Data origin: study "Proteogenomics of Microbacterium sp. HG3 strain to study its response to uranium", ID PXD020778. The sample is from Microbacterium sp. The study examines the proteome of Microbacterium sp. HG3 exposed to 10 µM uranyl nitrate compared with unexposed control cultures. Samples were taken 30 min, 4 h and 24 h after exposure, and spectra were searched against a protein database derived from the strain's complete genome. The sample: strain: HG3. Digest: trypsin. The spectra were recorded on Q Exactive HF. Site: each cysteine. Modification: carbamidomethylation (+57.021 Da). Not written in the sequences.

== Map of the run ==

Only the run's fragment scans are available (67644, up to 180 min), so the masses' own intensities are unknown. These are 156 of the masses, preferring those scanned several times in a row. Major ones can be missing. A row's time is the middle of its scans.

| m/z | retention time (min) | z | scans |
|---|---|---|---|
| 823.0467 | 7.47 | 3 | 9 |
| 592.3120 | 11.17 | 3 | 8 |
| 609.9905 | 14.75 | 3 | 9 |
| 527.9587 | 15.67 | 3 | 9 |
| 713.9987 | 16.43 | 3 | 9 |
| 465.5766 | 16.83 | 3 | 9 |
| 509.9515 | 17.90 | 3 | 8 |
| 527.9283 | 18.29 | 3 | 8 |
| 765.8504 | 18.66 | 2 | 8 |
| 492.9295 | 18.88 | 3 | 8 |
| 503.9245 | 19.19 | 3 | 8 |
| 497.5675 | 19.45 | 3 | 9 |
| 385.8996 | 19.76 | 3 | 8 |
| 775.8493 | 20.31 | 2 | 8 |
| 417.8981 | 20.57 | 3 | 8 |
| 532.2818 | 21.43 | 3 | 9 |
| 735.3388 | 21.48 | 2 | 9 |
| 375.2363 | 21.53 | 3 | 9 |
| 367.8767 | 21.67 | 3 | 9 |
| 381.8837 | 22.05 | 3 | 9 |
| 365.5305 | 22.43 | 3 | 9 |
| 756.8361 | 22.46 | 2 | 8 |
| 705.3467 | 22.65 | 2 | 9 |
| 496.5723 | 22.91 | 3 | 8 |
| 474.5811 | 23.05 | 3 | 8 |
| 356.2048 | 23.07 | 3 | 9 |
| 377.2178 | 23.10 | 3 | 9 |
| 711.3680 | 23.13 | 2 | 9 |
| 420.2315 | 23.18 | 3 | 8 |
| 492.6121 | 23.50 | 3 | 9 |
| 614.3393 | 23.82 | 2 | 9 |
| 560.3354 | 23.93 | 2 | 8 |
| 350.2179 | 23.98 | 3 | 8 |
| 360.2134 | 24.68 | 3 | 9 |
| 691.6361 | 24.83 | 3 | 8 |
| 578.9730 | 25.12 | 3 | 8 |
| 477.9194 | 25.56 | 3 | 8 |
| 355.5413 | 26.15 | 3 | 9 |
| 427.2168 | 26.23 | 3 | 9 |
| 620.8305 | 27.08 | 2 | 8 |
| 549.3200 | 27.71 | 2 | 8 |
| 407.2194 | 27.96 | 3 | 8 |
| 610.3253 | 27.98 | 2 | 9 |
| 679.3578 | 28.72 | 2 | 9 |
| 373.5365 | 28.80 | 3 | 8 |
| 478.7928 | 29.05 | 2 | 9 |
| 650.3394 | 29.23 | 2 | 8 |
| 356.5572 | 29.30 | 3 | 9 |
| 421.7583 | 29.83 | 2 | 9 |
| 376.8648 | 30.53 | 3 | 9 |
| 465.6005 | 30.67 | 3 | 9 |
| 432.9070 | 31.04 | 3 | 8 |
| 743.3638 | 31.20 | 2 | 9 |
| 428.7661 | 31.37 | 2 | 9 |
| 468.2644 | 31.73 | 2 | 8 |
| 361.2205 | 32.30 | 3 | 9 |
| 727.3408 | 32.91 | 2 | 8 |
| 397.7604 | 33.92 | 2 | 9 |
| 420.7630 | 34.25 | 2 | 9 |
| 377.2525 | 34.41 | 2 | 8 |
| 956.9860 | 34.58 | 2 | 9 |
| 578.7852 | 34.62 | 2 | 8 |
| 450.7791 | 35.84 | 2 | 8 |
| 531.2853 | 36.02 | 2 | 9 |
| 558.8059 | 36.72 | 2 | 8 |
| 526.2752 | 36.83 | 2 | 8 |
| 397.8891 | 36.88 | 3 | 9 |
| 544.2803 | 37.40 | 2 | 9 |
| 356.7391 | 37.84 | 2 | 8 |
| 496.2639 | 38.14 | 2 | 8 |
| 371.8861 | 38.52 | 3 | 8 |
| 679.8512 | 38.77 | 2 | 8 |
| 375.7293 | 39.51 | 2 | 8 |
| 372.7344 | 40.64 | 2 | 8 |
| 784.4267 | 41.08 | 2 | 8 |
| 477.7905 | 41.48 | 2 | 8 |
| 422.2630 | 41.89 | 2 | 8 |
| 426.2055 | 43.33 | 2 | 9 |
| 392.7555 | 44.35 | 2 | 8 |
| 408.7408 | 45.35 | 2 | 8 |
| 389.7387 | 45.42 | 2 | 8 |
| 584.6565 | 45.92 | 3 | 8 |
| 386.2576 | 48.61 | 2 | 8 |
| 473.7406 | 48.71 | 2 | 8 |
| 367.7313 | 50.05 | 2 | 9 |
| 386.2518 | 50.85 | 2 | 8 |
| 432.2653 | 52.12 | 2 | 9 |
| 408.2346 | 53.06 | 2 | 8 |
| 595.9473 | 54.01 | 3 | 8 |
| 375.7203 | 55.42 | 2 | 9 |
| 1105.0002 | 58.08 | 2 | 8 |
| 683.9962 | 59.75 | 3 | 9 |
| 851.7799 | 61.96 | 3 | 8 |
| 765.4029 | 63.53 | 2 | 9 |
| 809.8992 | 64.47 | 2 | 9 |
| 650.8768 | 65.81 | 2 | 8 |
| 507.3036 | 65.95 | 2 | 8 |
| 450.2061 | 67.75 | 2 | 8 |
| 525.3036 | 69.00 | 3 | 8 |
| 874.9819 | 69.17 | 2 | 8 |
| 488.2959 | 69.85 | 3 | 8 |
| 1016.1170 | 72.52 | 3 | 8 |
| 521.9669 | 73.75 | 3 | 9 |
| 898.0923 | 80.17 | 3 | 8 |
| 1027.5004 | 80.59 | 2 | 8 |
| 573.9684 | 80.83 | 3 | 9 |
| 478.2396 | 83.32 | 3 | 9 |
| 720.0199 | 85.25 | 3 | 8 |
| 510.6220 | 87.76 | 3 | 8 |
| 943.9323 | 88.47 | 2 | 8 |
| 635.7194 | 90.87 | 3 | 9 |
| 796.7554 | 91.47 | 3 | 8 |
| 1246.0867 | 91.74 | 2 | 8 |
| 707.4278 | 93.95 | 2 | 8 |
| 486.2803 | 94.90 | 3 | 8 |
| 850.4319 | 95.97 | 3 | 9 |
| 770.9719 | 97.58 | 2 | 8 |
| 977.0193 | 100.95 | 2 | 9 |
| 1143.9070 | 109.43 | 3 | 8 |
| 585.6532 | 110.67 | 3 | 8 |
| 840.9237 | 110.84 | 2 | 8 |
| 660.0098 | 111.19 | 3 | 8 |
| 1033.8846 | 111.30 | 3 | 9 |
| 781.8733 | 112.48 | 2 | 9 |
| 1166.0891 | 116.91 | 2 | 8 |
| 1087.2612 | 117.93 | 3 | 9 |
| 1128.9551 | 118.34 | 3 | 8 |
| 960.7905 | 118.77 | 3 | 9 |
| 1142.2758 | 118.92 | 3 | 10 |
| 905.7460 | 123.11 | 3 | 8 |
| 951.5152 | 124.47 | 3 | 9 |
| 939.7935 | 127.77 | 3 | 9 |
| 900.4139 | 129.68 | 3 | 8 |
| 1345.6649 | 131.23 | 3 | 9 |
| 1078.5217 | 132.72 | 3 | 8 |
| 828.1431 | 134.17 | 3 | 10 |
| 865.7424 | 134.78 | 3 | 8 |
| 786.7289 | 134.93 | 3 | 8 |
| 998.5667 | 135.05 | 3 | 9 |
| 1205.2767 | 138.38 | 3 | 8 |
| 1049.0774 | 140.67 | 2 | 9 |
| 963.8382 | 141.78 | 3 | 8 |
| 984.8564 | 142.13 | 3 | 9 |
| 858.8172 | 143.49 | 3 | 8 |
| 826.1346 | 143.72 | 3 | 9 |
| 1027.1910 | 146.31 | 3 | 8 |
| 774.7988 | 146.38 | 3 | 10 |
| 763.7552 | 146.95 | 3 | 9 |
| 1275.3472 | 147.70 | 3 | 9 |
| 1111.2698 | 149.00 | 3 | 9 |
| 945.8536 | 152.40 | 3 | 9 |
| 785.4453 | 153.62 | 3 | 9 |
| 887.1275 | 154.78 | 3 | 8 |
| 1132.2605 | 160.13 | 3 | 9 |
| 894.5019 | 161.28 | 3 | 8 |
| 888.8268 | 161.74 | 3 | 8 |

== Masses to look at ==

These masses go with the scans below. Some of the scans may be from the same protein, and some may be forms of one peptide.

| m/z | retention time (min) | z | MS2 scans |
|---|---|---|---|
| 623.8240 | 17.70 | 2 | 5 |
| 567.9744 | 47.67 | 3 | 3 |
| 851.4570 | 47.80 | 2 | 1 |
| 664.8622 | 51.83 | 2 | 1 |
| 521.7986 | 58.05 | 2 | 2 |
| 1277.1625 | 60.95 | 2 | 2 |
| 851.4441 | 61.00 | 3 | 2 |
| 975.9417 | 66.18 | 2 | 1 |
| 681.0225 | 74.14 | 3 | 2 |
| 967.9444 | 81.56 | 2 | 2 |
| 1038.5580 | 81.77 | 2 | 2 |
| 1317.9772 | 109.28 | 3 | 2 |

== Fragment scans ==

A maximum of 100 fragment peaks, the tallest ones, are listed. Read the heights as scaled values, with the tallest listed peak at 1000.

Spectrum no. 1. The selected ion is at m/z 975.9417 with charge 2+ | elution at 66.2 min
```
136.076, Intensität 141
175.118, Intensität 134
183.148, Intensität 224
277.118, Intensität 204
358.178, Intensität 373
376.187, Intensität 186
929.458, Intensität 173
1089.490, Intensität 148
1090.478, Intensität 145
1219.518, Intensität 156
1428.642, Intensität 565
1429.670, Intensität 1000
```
Labelled peaks: 175.118 is y1 +R; 929.458 is y8; 1089.490 is y9 +C; 1428.642 is y12 +PLE; 277.118 is b2 +EF; 376.187 is b3 +V; 358.178 is b3-H2O
Hits: {"EFVM[+15.9949]PLECPECGTPLR": "highly likely, 90%"}

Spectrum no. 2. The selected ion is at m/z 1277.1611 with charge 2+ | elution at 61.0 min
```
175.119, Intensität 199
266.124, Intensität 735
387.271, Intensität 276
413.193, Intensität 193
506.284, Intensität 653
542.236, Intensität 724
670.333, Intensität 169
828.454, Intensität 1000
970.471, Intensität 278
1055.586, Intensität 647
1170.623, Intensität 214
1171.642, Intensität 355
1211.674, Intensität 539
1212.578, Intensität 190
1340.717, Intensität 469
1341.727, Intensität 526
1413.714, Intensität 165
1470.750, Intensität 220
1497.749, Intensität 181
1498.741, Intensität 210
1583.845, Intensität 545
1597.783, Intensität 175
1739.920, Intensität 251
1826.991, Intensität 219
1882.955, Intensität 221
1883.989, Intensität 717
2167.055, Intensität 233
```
Labelled peaks: 175.119 is y1 +R; 387.271 is y3 +VL; 828.454 is y8; 1055.586 is y10 +VQ; 1170.623 is y11 +D; 1340.717 is y13 +GI; 266.124 is b3 +GAH; 413.193 is b4 +F; 542.236 is b5 +E; 670.333 is b6 +K; 970.471 is b10; 1497.749 is b15; 1341.727 is y13 isotope; 1498.741 is b15 isotope
Hits: {"GAHFEKGSGVLEGIDVQPASADVLR selected as M+1": "highly likely, 90%"}

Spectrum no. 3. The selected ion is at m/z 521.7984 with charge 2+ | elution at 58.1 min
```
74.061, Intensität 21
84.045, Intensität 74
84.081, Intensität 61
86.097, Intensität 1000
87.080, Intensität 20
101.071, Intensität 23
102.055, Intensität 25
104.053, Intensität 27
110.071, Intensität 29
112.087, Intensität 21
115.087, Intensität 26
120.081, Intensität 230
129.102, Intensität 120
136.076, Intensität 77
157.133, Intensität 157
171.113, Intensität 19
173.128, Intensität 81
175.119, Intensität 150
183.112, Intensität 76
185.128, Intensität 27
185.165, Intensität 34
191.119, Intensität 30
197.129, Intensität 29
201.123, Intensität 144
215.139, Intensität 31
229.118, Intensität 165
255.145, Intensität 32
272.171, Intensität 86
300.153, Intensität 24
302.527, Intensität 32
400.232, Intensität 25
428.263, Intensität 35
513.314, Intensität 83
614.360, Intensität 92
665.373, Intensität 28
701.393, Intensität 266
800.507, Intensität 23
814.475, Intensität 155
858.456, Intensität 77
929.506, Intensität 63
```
Labelled peaks: 175.119 is y1 +R; 272.171 is y2 +P; 400.232 is y3 +Q; 513.314 is y4 +L; 614.360 is y5 +T; 701.393 is y6 +S; 814.475 is y7 +L; 929.506 is y8 +D; 229.118 is b2 +LD; 255.145 is y2-NH3; 201.123 is a2; 197.129 is int(TL-H2O); 215.139 is int(TL); 74.061 is immonium T; 84.045 is immonium Q-NH3; 86.097 is immonium L/I; 101.071 is immonium Q; 112.087 is immonium R-NH3
Hits: {"LDLSTLQPR": "almost certain, 99%"}

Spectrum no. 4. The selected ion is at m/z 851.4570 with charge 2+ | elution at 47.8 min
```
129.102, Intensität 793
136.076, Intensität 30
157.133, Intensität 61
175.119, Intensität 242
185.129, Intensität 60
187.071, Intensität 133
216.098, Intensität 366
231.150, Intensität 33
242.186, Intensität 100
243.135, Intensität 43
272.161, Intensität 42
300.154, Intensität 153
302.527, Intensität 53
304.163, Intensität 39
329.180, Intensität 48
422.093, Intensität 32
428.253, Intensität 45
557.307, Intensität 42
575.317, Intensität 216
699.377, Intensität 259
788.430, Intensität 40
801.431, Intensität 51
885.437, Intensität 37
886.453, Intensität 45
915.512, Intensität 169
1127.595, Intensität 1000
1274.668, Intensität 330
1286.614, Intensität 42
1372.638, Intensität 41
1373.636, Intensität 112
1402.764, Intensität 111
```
Labelled peaks: 175.119 is y1 +R; 915.512 is y7; 1127.595 is y9 +PD; 1274.668 is y10 +F; 1402.764 is y11 +K; 187.071 is b2 +DA; 300.154 is b3 +I; 428.253 is b4 +K; 575.317 is b5 +F; 557.307 is b5-H2O; 272.161 is a3; 157.133 is int(AI-CO); 185.129 is int(AI); 216.098 is int(SQ); 242.186 is int(IK)
Hits: {"DAIKFPDFIHSQKR": "highly likely, 90%"}

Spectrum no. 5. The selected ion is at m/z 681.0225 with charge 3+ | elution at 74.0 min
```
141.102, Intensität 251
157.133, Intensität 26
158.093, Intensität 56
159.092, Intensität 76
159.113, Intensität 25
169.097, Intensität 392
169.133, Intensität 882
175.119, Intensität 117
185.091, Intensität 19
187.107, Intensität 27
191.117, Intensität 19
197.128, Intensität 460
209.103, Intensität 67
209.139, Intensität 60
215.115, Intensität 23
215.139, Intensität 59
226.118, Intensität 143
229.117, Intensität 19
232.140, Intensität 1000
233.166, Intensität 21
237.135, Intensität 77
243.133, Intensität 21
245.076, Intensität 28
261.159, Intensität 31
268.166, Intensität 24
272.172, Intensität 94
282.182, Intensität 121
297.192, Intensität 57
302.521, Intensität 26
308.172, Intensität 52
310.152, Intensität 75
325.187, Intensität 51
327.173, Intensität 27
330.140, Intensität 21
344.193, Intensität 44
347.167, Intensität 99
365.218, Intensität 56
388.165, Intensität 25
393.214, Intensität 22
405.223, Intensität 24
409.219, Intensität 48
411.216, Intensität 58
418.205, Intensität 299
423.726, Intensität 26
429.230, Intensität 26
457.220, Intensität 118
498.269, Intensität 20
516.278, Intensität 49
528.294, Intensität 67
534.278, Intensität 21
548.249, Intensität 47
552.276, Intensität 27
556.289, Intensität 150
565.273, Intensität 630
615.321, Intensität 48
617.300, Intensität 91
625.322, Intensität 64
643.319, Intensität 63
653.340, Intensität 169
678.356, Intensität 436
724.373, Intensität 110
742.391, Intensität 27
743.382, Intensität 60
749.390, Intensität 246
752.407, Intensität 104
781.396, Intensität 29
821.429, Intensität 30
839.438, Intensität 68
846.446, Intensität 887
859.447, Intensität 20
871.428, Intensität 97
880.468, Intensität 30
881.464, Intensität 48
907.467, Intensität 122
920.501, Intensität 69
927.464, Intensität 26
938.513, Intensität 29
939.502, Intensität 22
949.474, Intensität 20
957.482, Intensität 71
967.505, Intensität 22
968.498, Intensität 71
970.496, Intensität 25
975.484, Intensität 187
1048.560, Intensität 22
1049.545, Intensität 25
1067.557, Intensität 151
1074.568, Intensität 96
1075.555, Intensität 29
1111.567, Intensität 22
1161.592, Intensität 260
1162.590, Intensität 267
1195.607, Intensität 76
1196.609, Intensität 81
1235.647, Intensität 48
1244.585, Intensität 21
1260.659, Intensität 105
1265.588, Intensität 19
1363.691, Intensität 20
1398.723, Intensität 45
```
Labelled peaks: 175.119 is y1 +R; 232.140 is y2 +G; 347.167 is y3 +D; 418.205 is y4 +A; 565.273 is y5 +F; 678.356 is y6 +L; 749.390 is y7 +A; 846.446 is y8 +P; 423.726 is y8^2+; 975.484 is y9 +E; 1074.568 is y10 +V; 1161.592 is y11 +S; 1260.659 is y12 +V; 226.118 is b3 +GAP; 325.187 is b4 +V; 781.396 is b8; 880.468 is b9 +V; 967.505 is b10 +S; 1195.607 is b12 +VE; 1363.691 is b14 +PA; 158.093 is y1-NH3; 215.115 is y2-NH3; 330.140 is y3-NH3; 548.249 is y5-NH3; 957.482 is y9-H2O; 1048.560 is b11-H2O; 297.192 is a4; 939.502 is a10; 141.102 is int(AP-CO); 159.113 is int(VS-CO); 169.097 is int(AP); 169.133 is int(PV-CO); 187.107 is int(VS); 197.128 is int(PV); 209.103 is int(AH); 209.139 is int(HV-CO); 229.117 is int(VE); 233.166 is int(LF-CO); 237.135 is int(HV); 261.159 is int(LF); 268.166 is int(APV); 282.182 is int(PAL); 308.172 is int(AHV); 310.152 is int(TAH); 409.219 is int(TAHV); 457.220 is int(FTAH); 516.278 is int(PVFTA); 653.340 is int(PVFTAH); 1162.590 is y11 isotope; 1196.609 is b12 isotope
Hits: {"GAPVFTAHVSVEPALFADGR": "almost certain, 99%"}

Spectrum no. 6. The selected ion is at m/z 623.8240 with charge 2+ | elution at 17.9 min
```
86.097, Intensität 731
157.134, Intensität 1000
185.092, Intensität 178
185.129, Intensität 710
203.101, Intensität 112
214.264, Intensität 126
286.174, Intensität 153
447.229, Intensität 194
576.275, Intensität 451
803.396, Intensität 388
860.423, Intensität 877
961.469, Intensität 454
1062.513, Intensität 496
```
Labelled peaks: 447.229 is y5; 576.275 is y6 +E; 803.396 is y9 +GGI; 860.423 is y10 +G; 961.469 is y11 +T; 1062.513 is y12 +T; 185.129 is b2 +AI; 286.174 is b3 +T; 157.134 is a2; 185.092 is int(TT-H2O); 203.101 is int(TT); 86.097 is immonium L/I
Hits: {"AITTGGGIEGSAGR": "highly likely, 90%"}

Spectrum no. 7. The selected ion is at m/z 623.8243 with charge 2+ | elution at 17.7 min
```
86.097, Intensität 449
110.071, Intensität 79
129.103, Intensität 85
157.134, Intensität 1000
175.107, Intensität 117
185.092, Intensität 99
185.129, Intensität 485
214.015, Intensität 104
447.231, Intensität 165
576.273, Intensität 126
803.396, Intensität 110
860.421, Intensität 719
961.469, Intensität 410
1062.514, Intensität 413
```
Same precursor as scan 6 and at about the same time. Recurring here: scan 6's b2, y5, y6, y9, y10, y11 and y12.
Labelled peaks: 447.231 is y5; 576.273 is y6 +E; 803.396 is y9 +GGI; 860.421 is y10 +G; 961.469 is y11 +T; 1062.514 is y12 +T; 185.129 is b2 +AI; 157.134 is a2; 86.097 is immonium L/I
Hits: {"AITTGGGIEGSAGR": "highly likely, 90%"}

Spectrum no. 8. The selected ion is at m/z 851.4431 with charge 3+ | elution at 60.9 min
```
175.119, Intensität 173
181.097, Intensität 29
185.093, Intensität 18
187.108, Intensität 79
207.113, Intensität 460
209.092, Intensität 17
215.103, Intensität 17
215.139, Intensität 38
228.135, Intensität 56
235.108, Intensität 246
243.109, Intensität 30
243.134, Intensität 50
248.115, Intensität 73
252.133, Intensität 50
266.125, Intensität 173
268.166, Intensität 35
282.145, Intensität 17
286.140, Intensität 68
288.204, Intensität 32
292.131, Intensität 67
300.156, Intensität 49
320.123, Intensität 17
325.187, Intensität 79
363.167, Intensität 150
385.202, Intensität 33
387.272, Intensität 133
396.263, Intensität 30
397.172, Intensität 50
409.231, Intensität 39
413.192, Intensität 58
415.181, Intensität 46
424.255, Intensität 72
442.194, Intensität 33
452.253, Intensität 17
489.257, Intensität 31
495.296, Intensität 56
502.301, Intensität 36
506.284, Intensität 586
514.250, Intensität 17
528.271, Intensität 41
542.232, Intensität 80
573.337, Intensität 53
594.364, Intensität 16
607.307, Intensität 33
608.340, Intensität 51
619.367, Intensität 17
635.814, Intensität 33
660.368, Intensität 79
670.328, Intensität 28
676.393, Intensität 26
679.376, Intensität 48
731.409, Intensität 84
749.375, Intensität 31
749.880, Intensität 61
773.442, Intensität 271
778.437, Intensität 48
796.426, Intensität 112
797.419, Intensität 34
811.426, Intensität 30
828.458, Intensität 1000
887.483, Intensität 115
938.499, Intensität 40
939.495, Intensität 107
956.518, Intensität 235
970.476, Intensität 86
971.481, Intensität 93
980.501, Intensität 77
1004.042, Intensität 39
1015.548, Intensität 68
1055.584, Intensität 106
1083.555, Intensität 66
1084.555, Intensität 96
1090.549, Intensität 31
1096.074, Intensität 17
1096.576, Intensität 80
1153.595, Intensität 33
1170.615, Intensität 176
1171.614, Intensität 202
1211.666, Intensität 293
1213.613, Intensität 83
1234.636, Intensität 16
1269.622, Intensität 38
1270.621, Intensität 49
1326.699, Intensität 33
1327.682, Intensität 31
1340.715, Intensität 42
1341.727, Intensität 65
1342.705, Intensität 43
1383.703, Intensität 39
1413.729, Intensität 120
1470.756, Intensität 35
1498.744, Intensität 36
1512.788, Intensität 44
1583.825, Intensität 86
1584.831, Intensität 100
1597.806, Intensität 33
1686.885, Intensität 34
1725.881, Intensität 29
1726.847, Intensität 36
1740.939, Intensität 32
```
Labelled peaks: 175.119 is y1 +R; 288.204 is y2 +L; 387.272 is y3 +V; 502.301 is y4 +D; 573.337 is y5 +A; 660.368 is y6 +S; 731.409 is y7 +A; 828.458 is y8 +P; 956.518 is y9 +Q; 1055.584 is y10 +V; 1170.615 is y11 +D; 1340.715 is y13 +GI; 266.125 is b3 +GAH; 413.192 is b4 +F; 542.232 is b5 +E; 670.328 is b6 +K; 970.476 is b10; 1083.555 is b11 +L; 1269.622 is b13 +EG; 749.375 is b15^2+ +ID; 811.426 is y8-NH3; 938.499 is y9-H2O; 939.495 is y9-NH3; 1153.595 is y11-NH3; 248.115 is b3-H2O; 385.202 is a4; 282.145 is int(LEG-H2O); 286.140 is int(GID); 300.156 is int(LEG); 325.187 is int(VQP); 415.181 is int(EGID); 442.194 is int(PASAD); 971.481 is b10 isotope; 1171.614 is y11 isotope; 1270.621 is b13 isotope; 1341.727 is y13 isotope
Hits: {"GAHFEKGSGVLEGIDVQPASADVLR": "almost certain, 99%"}
Likely co-fragmented peptide: AYQPSPGLGVAVSDPVQNPGLPPHR/3 at m/z 851.78, with 235.108 is b2; 363.167 is b3; 409.231 is y3; 506.284 is y4; 619.367 is y5; 676.393 is y6; 773.442 is y7; 887.483 is y8; 1015.548 is y9; 1211.666 is y11; 1326.699 is y12; 1413.729 is y13; 1512.788 is y14; 1583.825 is y15

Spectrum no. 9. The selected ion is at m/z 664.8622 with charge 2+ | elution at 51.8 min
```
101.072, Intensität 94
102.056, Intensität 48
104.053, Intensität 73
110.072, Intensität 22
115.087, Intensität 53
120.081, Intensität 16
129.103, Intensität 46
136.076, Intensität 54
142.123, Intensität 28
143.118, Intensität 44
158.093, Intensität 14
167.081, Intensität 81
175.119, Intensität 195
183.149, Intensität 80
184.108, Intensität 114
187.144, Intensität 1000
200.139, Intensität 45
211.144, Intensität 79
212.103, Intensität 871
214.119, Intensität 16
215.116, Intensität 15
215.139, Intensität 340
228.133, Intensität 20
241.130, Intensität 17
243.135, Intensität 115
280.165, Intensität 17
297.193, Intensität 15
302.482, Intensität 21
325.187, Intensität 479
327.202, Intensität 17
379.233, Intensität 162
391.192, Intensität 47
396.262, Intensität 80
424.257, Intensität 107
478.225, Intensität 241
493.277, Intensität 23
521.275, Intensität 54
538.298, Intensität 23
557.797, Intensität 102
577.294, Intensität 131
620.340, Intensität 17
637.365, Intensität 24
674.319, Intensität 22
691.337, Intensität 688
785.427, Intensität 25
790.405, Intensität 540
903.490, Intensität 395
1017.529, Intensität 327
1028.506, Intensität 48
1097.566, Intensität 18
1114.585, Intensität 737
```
Labelled peaks: 175.119 is y1 +R; 391.192 is y3 +SE; 478.225 is y4 +S; 577.294 is y5 +V; 691.337 is y6 +N; 790.405 is y7 +V; 903.490 is y8 +L; 1017.529 is y9 +N; 1114.585 is y10 +P; 557.797 is y10^2+; 215.139 is b2 +TI; 158.093 is y1-NH3; 1097.566 is y10-NH3; 187.144 is a2; 183.149 is int(IP-CO); 184.108 is int(PN-CO); 200.139 is int(NL-CO); 211.144 is int(IP); 212.103 is int(PN); 214.119 is int(VN); 228.133 is int(NL); 325.187 is int(IPN); 327.202 is int(NLV); 424.257 is int(PNLV); 538.298 is int(PNLVN); 637.365 is int(PNLVNV); 102.056 is immonium E
Hits: {"TIPNLVNVSSER": "almost certain, 99%"}

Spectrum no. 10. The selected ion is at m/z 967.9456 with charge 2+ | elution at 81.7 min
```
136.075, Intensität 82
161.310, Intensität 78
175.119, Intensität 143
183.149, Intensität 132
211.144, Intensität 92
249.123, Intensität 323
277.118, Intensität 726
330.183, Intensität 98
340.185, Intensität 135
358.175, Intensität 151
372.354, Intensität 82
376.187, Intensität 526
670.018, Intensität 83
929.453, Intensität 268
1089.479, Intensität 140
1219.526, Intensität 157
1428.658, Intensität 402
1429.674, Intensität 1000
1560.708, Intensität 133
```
Compared with scan 1, the neutral mass is about 15.99 Da lighter. The peaks in common include that scan's b2, b3, y1, y8, y9 and y12.
Labelled peaks: 175.119 is y1 +R; 929.453 is y8; 1089.479 is y9 +C; 1428.658 is y12 +PLE; 277.118 is b2 +EF; 376.187 is b3 +V; 358.175 is b3-H2O; 249.123 is a2; 183.149 is int(PL-CO); 211.144 is int(PL); 340.185 is int(PLE)
Hits: {"EFVMPLECPECGTPLR": "highly likely, 90%"}

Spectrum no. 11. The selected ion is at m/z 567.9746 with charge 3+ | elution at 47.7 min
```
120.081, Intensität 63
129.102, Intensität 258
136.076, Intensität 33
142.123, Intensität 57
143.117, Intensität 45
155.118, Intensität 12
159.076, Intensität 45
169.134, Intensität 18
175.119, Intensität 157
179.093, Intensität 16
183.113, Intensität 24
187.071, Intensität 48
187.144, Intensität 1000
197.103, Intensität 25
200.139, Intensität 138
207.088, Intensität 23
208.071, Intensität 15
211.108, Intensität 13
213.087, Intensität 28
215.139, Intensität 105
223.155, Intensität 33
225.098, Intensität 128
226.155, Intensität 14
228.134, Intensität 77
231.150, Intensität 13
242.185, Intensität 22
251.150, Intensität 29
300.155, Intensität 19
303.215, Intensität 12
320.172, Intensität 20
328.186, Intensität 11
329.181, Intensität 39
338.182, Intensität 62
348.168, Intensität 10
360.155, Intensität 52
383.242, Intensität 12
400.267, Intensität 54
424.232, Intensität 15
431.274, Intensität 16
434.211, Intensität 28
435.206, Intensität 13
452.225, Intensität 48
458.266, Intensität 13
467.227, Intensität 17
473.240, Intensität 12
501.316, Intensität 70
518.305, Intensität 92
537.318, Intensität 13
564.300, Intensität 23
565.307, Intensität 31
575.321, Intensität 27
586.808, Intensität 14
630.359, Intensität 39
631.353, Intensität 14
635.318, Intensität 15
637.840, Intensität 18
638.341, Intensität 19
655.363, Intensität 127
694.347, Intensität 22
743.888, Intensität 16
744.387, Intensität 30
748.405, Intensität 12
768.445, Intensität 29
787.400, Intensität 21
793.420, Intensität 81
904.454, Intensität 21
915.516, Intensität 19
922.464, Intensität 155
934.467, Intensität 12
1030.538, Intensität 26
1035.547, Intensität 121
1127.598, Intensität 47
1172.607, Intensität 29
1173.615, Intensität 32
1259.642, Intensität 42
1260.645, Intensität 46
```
The same neutral mass as scan 4, in a different charge state and at about the same time. Shared peaks include that scan's b2, b3, b5, y1, y7 and y9.
Labelled peaks: 175.119 is y1 +R; 303.215 is y2 +K; 431.274 is y3 +Q; 518.305 is y4 +S; 655.363 is y5 +H; 328.186 is y5^2+; 768.445 is y6 +I; 915.516 is y7 +F; 458.266 is y7^2+; 1030.538 is y8 +D; 1127.598 is y9 +P; 564.300 is y9^2+; 637.840 is y10^2+ +F; 187.071 is b2 +DA; 300.155 is b3 +I; 575.321 is b5 +KF; 787.400 is b7 +PD; 934.467 is b8 +F; 638.341 is y5-NH3; 159.076 is a2; 320.172 is int(IHS-H2O); 338.182 is int(IHS); 360.155 is int(FPD); 473.240 is int(PDFI); 120.081 is immonium F
Hits: {"DAIKFPDFIHSQKR": "almost certain, 99%"}

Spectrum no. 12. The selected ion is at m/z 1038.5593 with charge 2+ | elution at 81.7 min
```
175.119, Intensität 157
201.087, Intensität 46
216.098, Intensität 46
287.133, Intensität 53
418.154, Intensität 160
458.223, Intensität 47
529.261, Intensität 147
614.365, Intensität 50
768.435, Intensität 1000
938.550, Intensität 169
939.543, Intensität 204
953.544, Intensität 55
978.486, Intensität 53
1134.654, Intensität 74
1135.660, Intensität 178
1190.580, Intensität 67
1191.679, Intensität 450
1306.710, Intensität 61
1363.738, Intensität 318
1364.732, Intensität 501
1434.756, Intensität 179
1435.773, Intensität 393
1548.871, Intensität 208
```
Labelled peaks: 175.119 is y1 +R; 614.365 is y6; 768.435 is y8 +PG; 938.550 is y10 +GL; 1134.654 is y12 +PV; 1191.679 is y13 +G; 1306.710 is y14 +D; 1363.738 is y15 +G; 1434.756 is y16 +A; 201.087 is b2 +AE; 458.223 is b5 +IGS; 529.261 is b6 +A; 216.098 is int(GSA); 1364.732 is y15 isotope
Hits: {"AEIGSALAGDGPVGLPGPASIAR": "almost certain, 99%"}

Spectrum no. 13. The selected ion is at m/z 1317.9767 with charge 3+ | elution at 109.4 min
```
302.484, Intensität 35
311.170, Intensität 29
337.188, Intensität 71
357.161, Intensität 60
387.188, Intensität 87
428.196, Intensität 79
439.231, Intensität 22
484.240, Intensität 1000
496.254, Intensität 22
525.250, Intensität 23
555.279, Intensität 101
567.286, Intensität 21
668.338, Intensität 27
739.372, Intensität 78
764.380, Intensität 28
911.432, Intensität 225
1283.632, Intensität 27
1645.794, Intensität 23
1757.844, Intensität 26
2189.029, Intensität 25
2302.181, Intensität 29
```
Labelled peaks: no assignments
Hits: no peptide assigned

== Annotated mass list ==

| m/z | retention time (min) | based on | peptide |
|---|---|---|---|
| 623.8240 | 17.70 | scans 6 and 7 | AITTGGGIEGSAGR |
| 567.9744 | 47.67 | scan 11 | DAIKFPDFIHSQKR |
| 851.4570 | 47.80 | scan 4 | DAIKFPDFIHSQKR |
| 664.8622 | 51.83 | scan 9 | TIPNLVNVSSER |
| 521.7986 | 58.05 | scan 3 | LDLSTLQPR |
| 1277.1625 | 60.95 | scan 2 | GAHFEKGSGVLEGIDVQPASADVLR selected as M+1 |
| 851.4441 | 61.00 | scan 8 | GAHFEKGSGVLEGIDVQPASADVLR |
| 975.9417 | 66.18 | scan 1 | EFVM[+15.9949]PLECPECGTPLR |
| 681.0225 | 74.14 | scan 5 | GAPVFTAHVSVEPALFADGR |
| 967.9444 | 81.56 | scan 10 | EFVMPLECPECGTPLR |
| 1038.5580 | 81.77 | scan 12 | AEIGSALAGDGPVGLPGPASIAR |
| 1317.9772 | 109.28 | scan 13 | unassigned |